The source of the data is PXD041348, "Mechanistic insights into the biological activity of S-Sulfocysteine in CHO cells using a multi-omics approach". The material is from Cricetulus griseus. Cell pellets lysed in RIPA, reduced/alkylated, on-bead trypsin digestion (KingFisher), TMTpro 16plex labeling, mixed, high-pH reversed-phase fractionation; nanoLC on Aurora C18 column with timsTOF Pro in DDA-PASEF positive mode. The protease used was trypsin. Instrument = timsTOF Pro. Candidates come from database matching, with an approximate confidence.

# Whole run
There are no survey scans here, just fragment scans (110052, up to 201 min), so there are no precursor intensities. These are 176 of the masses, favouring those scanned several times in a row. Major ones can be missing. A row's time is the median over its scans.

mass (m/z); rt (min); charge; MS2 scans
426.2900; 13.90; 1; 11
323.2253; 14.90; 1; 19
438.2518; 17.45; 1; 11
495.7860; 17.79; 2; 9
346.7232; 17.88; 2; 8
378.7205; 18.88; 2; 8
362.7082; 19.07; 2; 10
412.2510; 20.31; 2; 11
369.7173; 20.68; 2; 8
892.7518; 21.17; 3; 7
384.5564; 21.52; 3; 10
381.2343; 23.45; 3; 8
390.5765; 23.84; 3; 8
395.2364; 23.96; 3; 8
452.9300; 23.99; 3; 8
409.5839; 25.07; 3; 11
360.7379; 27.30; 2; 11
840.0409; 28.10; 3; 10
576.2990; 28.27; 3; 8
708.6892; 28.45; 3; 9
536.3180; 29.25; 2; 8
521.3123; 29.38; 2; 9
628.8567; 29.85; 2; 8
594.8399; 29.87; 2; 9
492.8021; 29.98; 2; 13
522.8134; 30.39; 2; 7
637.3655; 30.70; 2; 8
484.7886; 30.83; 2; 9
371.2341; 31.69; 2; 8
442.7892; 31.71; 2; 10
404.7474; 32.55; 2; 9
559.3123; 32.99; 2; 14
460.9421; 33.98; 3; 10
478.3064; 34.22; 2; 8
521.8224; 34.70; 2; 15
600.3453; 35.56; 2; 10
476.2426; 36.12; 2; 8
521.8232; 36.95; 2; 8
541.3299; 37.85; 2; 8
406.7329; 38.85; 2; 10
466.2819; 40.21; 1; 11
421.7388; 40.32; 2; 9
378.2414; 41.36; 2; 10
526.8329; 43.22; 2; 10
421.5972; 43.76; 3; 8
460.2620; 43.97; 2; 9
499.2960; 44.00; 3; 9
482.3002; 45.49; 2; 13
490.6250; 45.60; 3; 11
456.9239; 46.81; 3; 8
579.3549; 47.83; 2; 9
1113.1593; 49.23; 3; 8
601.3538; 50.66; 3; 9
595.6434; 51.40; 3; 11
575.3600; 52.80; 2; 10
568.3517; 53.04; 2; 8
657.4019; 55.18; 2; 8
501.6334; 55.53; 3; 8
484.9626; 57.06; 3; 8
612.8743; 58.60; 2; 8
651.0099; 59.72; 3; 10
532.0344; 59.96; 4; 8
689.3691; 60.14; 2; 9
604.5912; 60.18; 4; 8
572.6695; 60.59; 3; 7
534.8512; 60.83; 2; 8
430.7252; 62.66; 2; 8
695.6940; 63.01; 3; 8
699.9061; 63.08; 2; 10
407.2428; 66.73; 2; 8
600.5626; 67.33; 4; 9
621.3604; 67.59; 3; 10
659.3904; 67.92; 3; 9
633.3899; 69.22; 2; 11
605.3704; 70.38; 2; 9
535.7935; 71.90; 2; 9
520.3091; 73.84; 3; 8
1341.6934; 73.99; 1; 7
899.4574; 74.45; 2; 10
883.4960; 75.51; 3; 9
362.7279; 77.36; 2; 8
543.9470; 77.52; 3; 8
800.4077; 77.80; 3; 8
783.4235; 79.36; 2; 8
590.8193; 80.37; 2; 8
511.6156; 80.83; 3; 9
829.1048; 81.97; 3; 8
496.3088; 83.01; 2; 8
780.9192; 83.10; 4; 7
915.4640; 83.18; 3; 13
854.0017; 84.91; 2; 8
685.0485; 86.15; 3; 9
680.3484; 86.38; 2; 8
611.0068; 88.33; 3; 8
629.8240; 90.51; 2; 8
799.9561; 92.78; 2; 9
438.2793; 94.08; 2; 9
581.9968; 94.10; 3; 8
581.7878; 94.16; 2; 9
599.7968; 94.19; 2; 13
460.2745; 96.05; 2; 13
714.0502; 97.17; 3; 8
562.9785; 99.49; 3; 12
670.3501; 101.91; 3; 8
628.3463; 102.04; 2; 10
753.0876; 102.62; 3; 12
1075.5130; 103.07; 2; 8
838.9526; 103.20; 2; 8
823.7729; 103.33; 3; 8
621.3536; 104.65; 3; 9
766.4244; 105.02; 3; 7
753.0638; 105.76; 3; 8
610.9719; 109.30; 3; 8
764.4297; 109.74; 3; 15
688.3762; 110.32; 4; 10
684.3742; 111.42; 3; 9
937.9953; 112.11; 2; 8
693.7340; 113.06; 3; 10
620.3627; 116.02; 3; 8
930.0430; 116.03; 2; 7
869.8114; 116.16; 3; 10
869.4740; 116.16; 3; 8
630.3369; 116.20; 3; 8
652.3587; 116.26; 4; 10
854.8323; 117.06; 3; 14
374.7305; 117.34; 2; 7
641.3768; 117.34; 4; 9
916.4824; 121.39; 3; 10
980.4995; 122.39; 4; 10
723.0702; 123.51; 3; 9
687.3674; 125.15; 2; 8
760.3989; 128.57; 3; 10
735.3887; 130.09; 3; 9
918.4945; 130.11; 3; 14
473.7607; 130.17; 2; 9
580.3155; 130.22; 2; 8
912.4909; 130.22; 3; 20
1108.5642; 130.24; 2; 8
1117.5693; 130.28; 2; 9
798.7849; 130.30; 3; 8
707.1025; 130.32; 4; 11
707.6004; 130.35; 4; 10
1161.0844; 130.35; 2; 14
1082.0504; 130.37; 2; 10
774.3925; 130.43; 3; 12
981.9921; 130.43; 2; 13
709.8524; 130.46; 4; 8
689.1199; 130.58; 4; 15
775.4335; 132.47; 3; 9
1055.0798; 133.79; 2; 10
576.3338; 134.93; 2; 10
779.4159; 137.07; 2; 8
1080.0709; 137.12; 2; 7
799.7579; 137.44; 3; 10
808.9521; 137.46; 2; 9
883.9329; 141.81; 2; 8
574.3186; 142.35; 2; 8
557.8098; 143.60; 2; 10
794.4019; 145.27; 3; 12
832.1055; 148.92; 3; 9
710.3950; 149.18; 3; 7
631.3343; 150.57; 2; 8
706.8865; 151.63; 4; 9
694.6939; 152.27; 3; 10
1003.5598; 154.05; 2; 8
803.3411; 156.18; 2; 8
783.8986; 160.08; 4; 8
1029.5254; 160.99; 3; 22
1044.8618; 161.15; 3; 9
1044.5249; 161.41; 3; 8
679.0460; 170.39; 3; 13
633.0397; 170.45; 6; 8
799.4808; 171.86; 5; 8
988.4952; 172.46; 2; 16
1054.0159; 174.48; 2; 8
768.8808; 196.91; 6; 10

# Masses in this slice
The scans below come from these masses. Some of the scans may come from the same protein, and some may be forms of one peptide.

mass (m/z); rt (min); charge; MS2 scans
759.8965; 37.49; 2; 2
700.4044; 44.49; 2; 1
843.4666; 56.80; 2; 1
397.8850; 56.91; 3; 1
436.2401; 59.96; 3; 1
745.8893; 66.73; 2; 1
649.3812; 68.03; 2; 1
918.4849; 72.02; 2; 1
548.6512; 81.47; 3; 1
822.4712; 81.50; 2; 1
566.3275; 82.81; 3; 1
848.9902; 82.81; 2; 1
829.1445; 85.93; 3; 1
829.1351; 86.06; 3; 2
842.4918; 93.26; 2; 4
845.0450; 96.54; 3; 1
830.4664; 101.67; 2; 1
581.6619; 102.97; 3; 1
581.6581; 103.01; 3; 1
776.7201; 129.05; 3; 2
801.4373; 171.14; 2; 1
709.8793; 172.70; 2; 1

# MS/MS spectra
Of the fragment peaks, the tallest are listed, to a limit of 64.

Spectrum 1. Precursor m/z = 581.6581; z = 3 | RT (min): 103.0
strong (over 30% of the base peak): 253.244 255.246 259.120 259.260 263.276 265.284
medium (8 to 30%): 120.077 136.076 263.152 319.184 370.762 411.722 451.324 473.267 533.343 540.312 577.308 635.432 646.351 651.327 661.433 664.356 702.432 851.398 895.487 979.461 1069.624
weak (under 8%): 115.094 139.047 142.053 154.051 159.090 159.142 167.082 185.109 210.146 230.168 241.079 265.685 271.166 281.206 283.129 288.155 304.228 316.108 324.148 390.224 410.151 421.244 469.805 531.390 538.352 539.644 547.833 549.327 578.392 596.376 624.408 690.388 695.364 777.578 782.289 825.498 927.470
Fragment annotation: y1 +K[TMTpro] 451.324 | y3 +AL 635.432 | y6++ +WEE 540.312 | b4 664.356 | b6 +WE 979.461 | b4-H2O 646.351 | a3 549.327 | immonium W 159.090
Peptide call: [TMTpro]-NTGSWEEALK[TMTpro]
Probability correct: 90%
Source protein: PEST proteolytic signal-containing nuclear protein (I79_013801, G3HSH0)

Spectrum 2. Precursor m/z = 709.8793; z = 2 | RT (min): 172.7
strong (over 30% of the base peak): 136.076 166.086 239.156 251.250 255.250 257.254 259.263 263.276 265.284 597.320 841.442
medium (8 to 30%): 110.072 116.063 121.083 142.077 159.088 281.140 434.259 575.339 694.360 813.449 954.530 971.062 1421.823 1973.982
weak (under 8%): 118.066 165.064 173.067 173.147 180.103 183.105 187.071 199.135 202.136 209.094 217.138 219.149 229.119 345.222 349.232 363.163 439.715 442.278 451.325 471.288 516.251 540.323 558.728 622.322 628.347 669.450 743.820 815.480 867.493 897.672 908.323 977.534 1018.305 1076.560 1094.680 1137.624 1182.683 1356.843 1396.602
Fragment annotation: y1 +F 166.086 | b1 +[TMTpro]-E 434.259 | b2 +Y 597.320 | b3 +P 694.360 | b4 +F 841.442 | b5 +I 954.530 | a4 813.449 | immonium Y 136.076
Peptide call: [TMTpro]-EYPFILDAF
Probability correct: 98%
Source protein: Exosome RNA helicase MTR4 (Mtrex, A0A061ICN7)

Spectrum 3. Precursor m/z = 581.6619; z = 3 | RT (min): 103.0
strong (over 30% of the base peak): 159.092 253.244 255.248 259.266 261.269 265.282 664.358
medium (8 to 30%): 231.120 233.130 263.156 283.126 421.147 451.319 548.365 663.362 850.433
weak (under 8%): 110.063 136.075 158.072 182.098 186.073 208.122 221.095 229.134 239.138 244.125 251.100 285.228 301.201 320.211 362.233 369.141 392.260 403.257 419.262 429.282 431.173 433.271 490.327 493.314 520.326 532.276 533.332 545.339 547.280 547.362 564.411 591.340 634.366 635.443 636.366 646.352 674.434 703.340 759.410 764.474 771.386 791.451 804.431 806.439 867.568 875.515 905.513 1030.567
Same precursor as scan 1 and at about the same time. The peaks in common include that scan's b4, y1 and y3.
Fragment annotation: y1 +K[TMTpro] 451.319 | y2 +L 564.411 | y3 +A 635.443 | y4 +E 764.474 | b1 +[TMTpro]-N 419.262 | b4 +TGS 664.358 | b5 +W 850.433 | y5-H2O 875.515 | b4-H2O 646.352 | a4 636.366 | immonium W 159.092
Peptide call: [TMTpro]-NTGSWEEALK[TMTpro]
Probability correct: 90%
Source protein: PEST proteolytic signal-containing nuclear protein (I79_013801, G3HSH0)

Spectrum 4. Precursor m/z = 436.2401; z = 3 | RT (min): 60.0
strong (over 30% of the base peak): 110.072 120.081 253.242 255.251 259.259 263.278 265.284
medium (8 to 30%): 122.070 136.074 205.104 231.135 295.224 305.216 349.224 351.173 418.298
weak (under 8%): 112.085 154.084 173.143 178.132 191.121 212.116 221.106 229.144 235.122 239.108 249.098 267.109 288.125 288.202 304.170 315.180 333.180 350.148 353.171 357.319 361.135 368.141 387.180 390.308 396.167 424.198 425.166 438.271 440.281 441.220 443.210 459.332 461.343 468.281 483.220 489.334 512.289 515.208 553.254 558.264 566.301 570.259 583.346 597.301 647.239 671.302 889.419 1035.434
Fragment annotation: y3 +HER 441.220 | y4 +E 570.259 | y5 +T 671.302 | y7 +AF 889.419 | b1 +[TMTpro]-I 418.298 | b2 +A 489.334 | y3-NH3 424.198 | a1 390.308 | a2 461.343 | immonium H 110.072 | immonium R-NH3 112.085 | immonium F 120.081 | intact tag 305.216
Peptide call: [TMTpro]-IAFTEHER
Probability correct: 95%
Source protein: Metal transporter (LOC100765482, A0A8C2N3G9)

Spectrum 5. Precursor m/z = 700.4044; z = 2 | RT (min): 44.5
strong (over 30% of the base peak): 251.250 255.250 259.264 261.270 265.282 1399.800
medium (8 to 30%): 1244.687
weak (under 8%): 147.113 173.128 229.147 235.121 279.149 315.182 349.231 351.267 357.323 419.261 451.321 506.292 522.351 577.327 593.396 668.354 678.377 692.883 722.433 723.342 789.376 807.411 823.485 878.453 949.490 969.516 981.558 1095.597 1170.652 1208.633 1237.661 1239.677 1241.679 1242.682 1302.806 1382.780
Fragment annotation: y1 +K[TMTpro] 451.321 | y2 +A 522.351 | y3 +A 593.396 | y4 +E 722.433 | y5 +T 823.485 | y7 +SA 981.558 | b1 +[TMTpro]-N 419.261 | b2 +S 506.292 | b3 +A 577.327 | b4 +T 678.377 | b5 +E 807.411 | b6 +A 878.453 | b7 +A 949.490 | p 1399.800
Peptide call: [TMTpro]-NSATEAAK[TMTpro]
Probability correct: 90%
Source protein: Exosome RNA helicase MTR4 (Mtrex, A0A061ICN7)

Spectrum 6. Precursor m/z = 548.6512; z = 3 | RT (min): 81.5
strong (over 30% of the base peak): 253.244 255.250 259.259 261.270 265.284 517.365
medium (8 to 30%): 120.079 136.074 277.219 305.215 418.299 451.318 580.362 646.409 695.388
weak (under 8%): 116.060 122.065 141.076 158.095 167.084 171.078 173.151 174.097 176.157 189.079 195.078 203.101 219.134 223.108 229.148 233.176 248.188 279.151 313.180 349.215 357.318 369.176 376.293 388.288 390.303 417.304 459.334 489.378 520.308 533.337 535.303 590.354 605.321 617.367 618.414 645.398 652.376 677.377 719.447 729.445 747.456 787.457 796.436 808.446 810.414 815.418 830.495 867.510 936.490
Fragment annotation: y1 +K[TMTpro] 451.318 | y2 +E 580.362 | y3 +D 695.388 | y4 +T 796.436 | b1 +[TMTpro]-L 418.299 | b2 +V 517.365 | b3 +E 646.409 | b4 +T 747.456 | y3-H2O 677.377 | b4-H2O 729.445 | b5-H2O 830.495 | a1 390.303 | a3 618.414 | intact tag 305.215
Peptide call: [TMTpro]-LVETTTDEK[TMTpro]
Probability correct: 99%
Source protein: PEST proteolytic signal-containing nuclear protein (I79_013801, G3HSH0)

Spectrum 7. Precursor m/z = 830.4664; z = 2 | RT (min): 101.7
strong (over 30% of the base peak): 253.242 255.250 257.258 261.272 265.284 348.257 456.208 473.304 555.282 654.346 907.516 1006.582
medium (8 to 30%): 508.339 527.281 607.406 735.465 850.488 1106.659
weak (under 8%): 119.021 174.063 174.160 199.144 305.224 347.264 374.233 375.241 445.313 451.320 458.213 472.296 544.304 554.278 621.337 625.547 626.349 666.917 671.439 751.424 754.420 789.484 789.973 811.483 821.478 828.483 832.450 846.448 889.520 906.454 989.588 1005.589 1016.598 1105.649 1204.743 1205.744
Fragment annotation: y1 +K[TMTpro] 451.320 | y2 +G 508.339 | y3 +V 607.406 | y5 +GA 735.465 | y6 +D 850.488 | y7 +G 907.516 | y8 +V 1006.582 | y9 +V 1105.649 | b1 +[TMTpro]-C[Trioxidation] 456.208 | b2 +V 555.282 | b3 +V 654.346 | a2 527.281 | a3 626.349
Peptide call: [TMTpro]-C[Trioxidation]VVVGDGAVGK[TMTpro]
Probability correct: 90%
Source protein: Rho-related GTP-binding protein RhoG (H671_3g8575, A0A061IFC2)

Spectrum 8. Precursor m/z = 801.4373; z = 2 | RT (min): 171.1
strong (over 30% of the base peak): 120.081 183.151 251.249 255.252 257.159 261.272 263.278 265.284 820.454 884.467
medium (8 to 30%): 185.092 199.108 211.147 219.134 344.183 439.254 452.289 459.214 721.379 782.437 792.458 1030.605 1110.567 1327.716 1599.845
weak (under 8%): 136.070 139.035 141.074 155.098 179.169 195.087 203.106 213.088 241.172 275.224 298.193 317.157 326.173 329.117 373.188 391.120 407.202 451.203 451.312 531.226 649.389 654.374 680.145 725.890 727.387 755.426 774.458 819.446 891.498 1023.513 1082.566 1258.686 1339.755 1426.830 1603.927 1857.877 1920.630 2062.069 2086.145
Fragment annotation: y3 +PID 344.183 | y4 +D 459.214 | y7 +PLL 782.437 | b1 +[TMTpro]-F 452.289 | b4 +PDG 721.379 | b5 +V 820.454 | b7 +PL 1030.605 | b9 +LD 1258.686 | y3-H2O 326.173 | a5 792.458 | immonium F 120.081
Peptide call: [TMTpro]-FPDGVPLLDPID
Probability correct: 98%
Source protein: Exosome RNA helicase MTR4 (Mtrex, A0A061ICN7)

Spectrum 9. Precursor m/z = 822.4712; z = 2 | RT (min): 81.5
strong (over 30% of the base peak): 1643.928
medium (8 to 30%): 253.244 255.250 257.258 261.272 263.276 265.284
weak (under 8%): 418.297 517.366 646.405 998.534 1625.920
Same neutral mass as scan 6, at another charge and at about the same time. The peaks in common include that scan's b1, b2 and b3.
Fragment annotation: y6 998.534 | b1 +[TMTpro]-L 418.297 | b2 +V 517.366 | b3 +E 646.405 | p 1643.928
Peptide call: [TMTpro]-LVETTTDEK[TMTpro]
Probability correct: 90%
Source protein: PEST proteolytic signal-containing nuclear protein (I79_013801, G3HSH0)

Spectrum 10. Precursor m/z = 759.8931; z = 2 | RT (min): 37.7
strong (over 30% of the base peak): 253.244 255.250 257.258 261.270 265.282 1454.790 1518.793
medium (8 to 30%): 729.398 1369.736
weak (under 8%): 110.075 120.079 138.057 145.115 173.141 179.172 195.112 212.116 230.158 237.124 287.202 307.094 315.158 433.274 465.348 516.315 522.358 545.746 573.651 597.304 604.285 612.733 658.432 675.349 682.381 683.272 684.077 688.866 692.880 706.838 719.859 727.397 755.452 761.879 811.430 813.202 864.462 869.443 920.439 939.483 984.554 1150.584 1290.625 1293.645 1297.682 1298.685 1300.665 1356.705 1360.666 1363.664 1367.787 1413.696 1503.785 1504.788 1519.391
Fragment annotation: y2 +AK[TMTpro] 522.358 | y3 +C[Carbamidomethyl] 682.381 | y4 +E 811.430 | y5 +Q 939.483 | b1 +[TMTpro]-Q 433.274 | p 1518.793
Peptide call: [TMTpro]-QM[Oxidation]QEC[Carbamidomethyl]AK[TMTpro]
Probability correct: 90%
Source protein: Exosome RNA helicase MTR4 (Mtrex, A0A061ICN7)

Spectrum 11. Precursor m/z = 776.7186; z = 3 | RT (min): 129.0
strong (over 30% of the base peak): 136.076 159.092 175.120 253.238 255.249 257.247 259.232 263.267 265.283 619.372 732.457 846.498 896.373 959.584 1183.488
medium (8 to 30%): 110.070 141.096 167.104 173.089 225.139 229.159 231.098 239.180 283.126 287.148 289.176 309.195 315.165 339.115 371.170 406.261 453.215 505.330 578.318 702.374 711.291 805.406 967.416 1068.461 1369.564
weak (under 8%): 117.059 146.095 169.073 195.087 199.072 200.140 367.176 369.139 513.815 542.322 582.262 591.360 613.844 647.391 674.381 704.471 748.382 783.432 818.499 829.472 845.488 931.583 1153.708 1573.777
Fragment annotation: y1 +R 175.120 | y3 +YD 453.215 | y5 +EE 711.291 | y7 +GQ 896.373 | y8 +A 967.416 | y9 +T 1068.461 | y10 +D 1183.488 | y11 +W 1369.564 | b1 +[TMTpro]-T 406.261 | b2 +V 505.330 | b3 +N 619.372 | b4 +L 732.457 | b5 +N 846.498 | b6 +L 959.584 | b5-NH3 829.472 | a5 818.499 | a6 931.583 | immonium Y 136.076 | immonium W 159.092
Peptide call: [TMTpro]-TVNLNLWDTAGQEEYDR
Probability correct: 99%
Source protein: Rho-related GTP-binding protein RhoG (H671_3g8575, A0A061IFC2)

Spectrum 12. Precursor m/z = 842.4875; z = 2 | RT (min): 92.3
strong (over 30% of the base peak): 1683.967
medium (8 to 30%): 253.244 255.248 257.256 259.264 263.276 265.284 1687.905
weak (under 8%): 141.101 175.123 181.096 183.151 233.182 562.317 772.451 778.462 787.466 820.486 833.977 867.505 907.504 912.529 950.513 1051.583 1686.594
Fragment annotation: y8 912.529 | b2 +[TMTpro]-QE 562.317 | b4 +PI 772.451 | p-NH3++ 833.977 | p 1683.967
Peptide call: [TMTpro]-QEPIPTAQLVQR
Probability correct: 60%
Next best: other, 40%
Source protein: Proteasome subunit alpha type-2 (Psma2, A0A8C2N0W5), if the peptide is right

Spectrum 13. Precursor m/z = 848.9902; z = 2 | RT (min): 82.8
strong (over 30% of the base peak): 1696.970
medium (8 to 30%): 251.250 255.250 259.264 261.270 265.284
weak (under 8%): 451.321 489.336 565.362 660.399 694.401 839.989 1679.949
Fragment annotation: y1 +K[TMTpro] 451.321 | y2 +N 565.362 | y3 +E 694.401 | b2 +[TMTpro]-AI 489.336 | b4 +GN 660.399 | p-H2O++ 839.989 | p 1696.970
Peptide call: [TMTpro]-AIGNTELENK[TMTpro]
Probability correct: 90%
Source protein: Exosome RNA helicase MTR4 (Mtrex, A0A061ICN7)

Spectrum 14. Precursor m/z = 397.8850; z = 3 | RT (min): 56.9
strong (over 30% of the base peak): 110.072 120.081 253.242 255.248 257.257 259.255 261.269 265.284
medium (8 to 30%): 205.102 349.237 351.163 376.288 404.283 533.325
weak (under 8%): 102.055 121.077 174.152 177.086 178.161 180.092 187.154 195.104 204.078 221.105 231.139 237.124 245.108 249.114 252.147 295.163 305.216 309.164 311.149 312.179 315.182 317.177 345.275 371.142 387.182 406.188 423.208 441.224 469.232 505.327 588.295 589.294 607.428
Fragment annotation: y2 +HR 312.179 | y3 +E 441.224 | y4 +F 588.295 | b1 +[TMTpro]-V 404.283 | b2 +E 533.325 | y3-H2O 423.208 | a1 376.288 | a2 505.327 | immonium E 102.055 | immonium H 110.072 | immonium F 120.081 | intact tag 305.216
Peptide call: [TMTpro]-VEAFEHR
Probability correct: 95%
Source protein: Exosome RNA helicase MTR4 (Mtrex, A0A061ICN7)

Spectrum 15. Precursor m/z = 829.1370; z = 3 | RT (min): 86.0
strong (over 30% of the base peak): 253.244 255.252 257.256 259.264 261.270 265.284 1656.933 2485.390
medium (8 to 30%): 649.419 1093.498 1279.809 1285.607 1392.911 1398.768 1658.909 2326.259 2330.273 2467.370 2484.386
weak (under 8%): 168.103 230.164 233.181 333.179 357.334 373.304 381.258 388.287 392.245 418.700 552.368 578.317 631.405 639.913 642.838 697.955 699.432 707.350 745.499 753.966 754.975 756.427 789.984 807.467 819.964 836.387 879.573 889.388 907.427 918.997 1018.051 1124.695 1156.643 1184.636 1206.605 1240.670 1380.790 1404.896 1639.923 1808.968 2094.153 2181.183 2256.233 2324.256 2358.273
Fragment annotation: y2 +TK[TMTpro] 552.368 | y3 +P 649.419 | y6 +PTK[TMTpro] 1279.809 | y7 +L 1392.911 | y9++ +AD 789.984 | y14 2094.153 | b1 +[TMTpro]-S 392.245 | b3 +AD 578.317 | b4 +E 707.350 | b5 +E 836.387 | b6 +A 907.427 | b8 +AD 1093.498 | b9 +L 1206.605 | b12++ +PTK[TMTpro] 918.997 | b14++ +PT 1018.051 | y3-H2O 631.405 | b10-H2O 1285.607 | p 2485.390
Peptide call: [TMTpro]-SADEEAADLPTK[TMTpro]PTK[TMTpro]
Probability correct: 90%
Source protein: PEST proteolytic signal-containing nuclear protein (I79_013801, G3HSH0)

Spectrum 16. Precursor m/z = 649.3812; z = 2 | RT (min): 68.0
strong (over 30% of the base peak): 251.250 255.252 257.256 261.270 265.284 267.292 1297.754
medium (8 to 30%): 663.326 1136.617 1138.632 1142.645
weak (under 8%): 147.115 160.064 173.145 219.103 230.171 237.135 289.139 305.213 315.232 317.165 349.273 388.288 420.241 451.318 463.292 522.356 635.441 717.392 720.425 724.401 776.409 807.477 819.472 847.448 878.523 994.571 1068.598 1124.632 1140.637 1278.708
Fragment annotation: y1 +K[TMTpro] 451.318 | y2 +A 522.356 | y3 +L 635.441 | y6 +AGD 878.523 | b1 +[TMTpro]-D 420.241 | b4 +AGD 663.326 | b5 +L 776.409 | b6 +A 847.448 | p 1297.754 | intact tag 305.213
Peptide call: [TMTpro]-DAGDLAK[TMTpro]
Probability correct: 90%
Source protein: Exosome RNA helicase MTR4 (Mtrex, A0A061ICN7)

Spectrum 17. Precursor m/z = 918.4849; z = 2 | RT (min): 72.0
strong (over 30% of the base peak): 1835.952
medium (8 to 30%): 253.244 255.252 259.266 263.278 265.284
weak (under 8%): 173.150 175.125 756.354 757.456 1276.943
Fragment annotation: y7 756.354 | b6 757.456 | p 1835.952
Peptide call: [TMTpro]-GLGGPAPPEPDSGPQR
Probability correct: 60%
Next best: other, 40%
Source protein: Metal transporter (LOC100765482, A0A8C2N3G9), if the peptide is right

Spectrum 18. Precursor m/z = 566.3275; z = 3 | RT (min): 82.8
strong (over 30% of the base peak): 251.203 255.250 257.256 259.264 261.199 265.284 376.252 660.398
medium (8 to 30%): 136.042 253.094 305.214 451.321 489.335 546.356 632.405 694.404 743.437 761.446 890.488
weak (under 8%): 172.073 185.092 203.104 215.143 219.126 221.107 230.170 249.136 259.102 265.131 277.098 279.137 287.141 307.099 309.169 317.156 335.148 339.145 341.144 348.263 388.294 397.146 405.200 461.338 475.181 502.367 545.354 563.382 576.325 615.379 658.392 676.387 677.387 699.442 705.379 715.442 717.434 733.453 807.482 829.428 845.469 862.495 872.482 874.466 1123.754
Same neutral mass as scan 13, in a different charge state and at about the same time. Shared peaks include scan 13's b2, b4, y1 and y3.
Fragment annotation: y1 +K[TMTpro] 451.321 | y3 +EN 694.404 | y4 +L 807.482 | b1 +[TMTpro]-A 376.252 | b2 +I 489.335 | b3 +G 546.356 | b4 +N 660.398 | b5 +T 761.446 | b6 +E 890.488 | y3-H2O 676.387 | b5-H2O 743.437 | b6-H2O 872.482 | a2 461.338 | a4 632.405 | a5 733.453 | a6 862.495 | intact tag 305.214
Peptide call: [TMTpro]-AIGNTELENK[TMTpro]
Probability correct: 99%
Source protein: Exosome RNA helicase MTR4 (Mtrex, A0A061ICN7)

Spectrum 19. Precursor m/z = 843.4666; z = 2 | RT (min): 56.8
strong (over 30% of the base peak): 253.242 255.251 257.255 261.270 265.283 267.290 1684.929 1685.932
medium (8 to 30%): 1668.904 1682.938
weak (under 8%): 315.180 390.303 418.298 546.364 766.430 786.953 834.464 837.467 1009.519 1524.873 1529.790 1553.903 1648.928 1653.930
Fragment annotation: y5 766.430 | y6 +A 837.467 | b1 +[TMTpro]-L 418.298 | b2 +Q 546.364 | b10 1553.903 | a1 390.303 | p-H2O++ 834.464 | p 1685.932
Peptide call: [TMTpro]-LQSESASGGK[TMTpro]N
Probability correct: 85%
Next best: other, 15%
Source protein: Exosome RNA helicase MTR4 (Mtrex, A0A061ICN7)

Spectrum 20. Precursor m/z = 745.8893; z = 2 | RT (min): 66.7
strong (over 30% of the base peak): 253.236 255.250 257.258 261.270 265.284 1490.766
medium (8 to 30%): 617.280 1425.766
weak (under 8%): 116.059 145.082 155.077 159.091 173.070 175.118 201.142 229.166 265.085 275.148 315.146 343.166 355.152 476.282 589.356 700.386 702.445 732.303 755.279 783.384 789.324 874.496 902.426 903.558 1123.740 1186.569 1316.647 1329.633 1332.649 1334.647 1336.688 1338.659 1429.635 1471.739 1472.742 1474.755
Fragment annotation: y1 +R 175.118 | y5 617.280 | y6 +D 732.303 | y7 +G 789.324 | y8 +I 902.426 | b2 +[TMTpro]-GN 476.282 | b3 +I 589.356 | b4 +I 702.445 | b6 +GD 874.496 | b10 1316.647 | p 1490.766
Peptide call: [TMTpro]-GNIIGDGPQC[Carbamidomethyl]R
Probability correct: 85%
Next best: other, 15%
Source protein: Importin subunit alpha-4 isoform X3 (Kpna3, A0A9J7J5Y7)

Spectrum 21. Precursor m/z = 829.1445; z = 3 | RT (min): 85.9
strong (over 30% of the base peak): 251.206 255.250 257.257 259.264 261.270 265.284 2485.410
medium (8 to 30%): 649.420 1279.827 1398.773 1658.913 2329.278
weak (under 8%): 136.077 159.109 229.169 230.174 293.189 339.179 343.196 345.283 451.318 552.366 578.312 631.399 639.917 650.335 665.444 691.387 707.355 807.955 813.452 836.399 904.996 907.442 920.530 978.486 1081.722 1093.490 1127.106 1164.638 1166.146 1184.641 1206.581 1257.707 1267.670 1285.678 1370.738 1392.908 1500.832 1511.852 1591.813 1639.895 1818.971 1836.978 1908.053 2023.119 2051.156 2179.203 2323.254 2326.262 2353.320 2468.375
Same precursor as scan 15 and at about the same time. Recurring here: that scan's b5, b6, b8, b9, y2, y3, y6 and y7.
Fragment annotation: y1 +K[TMTpro] 451.318 | y2 +T 552.366 | y3 +P 649.420 | y4 +K[TMTpro] 1081.722 | y6 +PT 1279.827 | y7 +L 1392.908 | y13 2023.119 | b3 +[TMTpro]-SAD 578.312 | b4 +E 707.355 | b5 +E 836.399 | b6 +A 907.442 | b7 +A 978.486 | b8 +D 1093.490 | b9 +L 1206.581 | b12 +PTK[TMTpro] 1836.978 | y3-H2O 631.399 | b12-H2O 1818.971 | p 2485.410
Peptide call: [TMTpro]-SADEEAADLPTK[TMTpro]PTK[TMTpro]
Probability correct: 90%
Source protein: PEST proteolytic signal-containing nuclear protein (I79_013801, G3HSH0)

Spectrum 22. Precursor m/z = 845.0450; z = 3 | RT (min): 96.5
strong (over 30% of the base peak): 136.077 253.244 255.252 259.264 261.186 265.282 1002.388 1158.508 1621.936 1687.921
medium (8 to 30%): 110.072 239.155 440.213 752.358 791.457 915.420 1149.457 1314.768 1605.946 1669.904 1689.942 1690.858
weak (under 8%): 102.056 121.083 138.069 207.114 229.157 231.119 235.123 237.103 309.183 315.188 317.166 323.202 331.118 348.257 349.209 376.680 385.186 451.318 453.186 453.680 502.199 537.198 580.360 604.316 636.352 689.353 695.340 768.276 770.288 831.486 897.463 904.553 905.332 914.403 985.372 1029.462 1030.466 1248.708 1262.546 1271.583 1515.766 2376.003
Fragment annotation: y6 768.276 | y7 +H 905.332 | y8 +P 1002.388 | y9 +F 1149.457 | y10 +I 1262.546 | b3 +[TMTpro]-TC[Carbamidomethyl]E 695.340 | b4 +G 752.358 | b5 +Y 915.420 | b6 +N 1029.462 | b7 +E 1158.508 | b8 +I 1271.583 | y8-NH3 985.372 | immonium E 102.056 | immonium H 110.072 | immonium Y 136.077 | b6 iso1 1030.466
Peptide call: [TMTpro]-TC[Carbamidomethyl]EGYNEIIFPHC[Carbamidomethyl]AC[Carbamidomethyl]DSR
Probability correct: 99%
Source protein: Sorting nexin-27 (Snx27, A0A2Z6LI68)

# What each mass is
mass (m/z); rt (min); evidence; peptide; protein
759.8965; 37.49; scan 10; [TMTpro]-QM[Oxidation]QEC[Carbamidomethyl]AK[TMTpro]; Mtrex
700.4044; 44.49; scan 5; [TMTpro]-NSATEAAK[TMTpro]; Mtrex
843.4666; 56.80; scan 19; [TMTpro]-LQSESASGGK[TMTpro]N; Mtrex
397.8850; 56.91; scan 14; [TMTpro]-VEAFEHR; Mtrex
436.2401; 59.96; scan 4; [TMTpro]-IAFTEHER; Metal transporter (A0A8C2N3G9)
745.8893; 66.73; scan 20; [TMTpro]-GNIIGDGPQC[Carbamidomethyl]R; Kpna3
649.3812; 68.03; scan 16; [TMTpro]-DAGDLAK[TMTpro]; Mtrex
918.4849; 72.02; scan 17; [TMTpro]-GLGGPAPPEPDSGPQR (uncertain); Metal transporter (A0A8C2N3G9), if the peptide is right
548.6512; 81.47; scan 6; [TMTpro]-LVETTTDEK[TMTpro]; PEST proteolytic signal-containing nuclear protein (G3HSH0)
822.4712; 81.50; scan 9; [TMTpro]-LVETTTDEK[TMTpro]; PEST proteolytic signal-containing nuclear protein (G3HSH0)
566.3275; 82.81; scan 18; [TMTpro]-AIGNTELENK[TMTpro]; Mtrex
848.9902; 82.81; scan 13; [TMTpro]-AIGNTELENK[TMTpro]; Mtrex
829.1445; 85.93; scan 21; [TMTpro]-SADEEAADLPTK[TMTpro]PTK[TMTpro]; PEST proteolytic signal-containing nuclear protein (G3HSH0)
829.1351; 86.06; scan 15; [TMTpro]-SADEEAADLPTK[TMTpro]PTK[TMTpro]; PEST proteolytic signal-containing nuclear protein (G3HSH0)
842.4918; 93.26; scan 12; [TMTpro]-QEPIPTAQLVQR (uncertain); Psma2, if the peptide is right
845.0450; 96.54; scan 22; [TMTpro]-TC[Carbamidomethyl]EGYNEIIFPHC[Carbamidomethyl]AC[Carbamidomethyl]DSR; Snx27
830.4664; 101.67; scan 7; [TMTpro]-C[Trioxidation]VVVGDGAVGK[TMTpro]; Rho-related GTP-binding protein RhoG (A0A061IFC2)
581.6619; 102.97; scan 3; [TMTpro]-NTGSWEEALK[TMTpro]; PEST proteolytic signal-containing nuclear protein (G3HSH0)
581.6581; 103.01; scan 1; [TMTpro]-NTGSWEEALK[TMTpro]; PEST proteolytic signal-containing nuclear protein (G3HSH0)
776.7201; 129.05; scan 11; [TMTpro]-TVNLNLWDTAGQEEYDR; Rho-related GTP-binding protein RhoG (A0A061IFC2)
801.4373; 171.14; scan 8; [TMTpro]-FPDGVPLLDPID; Mtrex
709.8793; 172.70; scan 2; [TMTpro]-EYPFILDAF; Mtrex

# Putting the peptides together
- Scans 1, 3, 6, 9, 15 and 21: 3 peptides of PEST proteolytic signal-containing nuclear protein (I79_013801, G3HSH0). These scans cover residues 170-178, 370-379 and 436-450 of its 525 residues.
- Scans 2, 5, 8, 10, 13, 14, 16, 18 and 19: 8 peptides of Exosome RNA helicase MTR4 (Mtrex, A0A061ICN7). These scans cover residues 51-61, 134-142, 351-357, 708-715, 769-780, 796-802, 933-939 and 1012-1021 of its 1041 residues.
- Scans 7 and 11: 2 peptides of Rho-related GTP-binding protein RhoG (H671_3g8575, A0A061IFC2). These scans cover residues 76-86 and 120-136 of its 261 residues.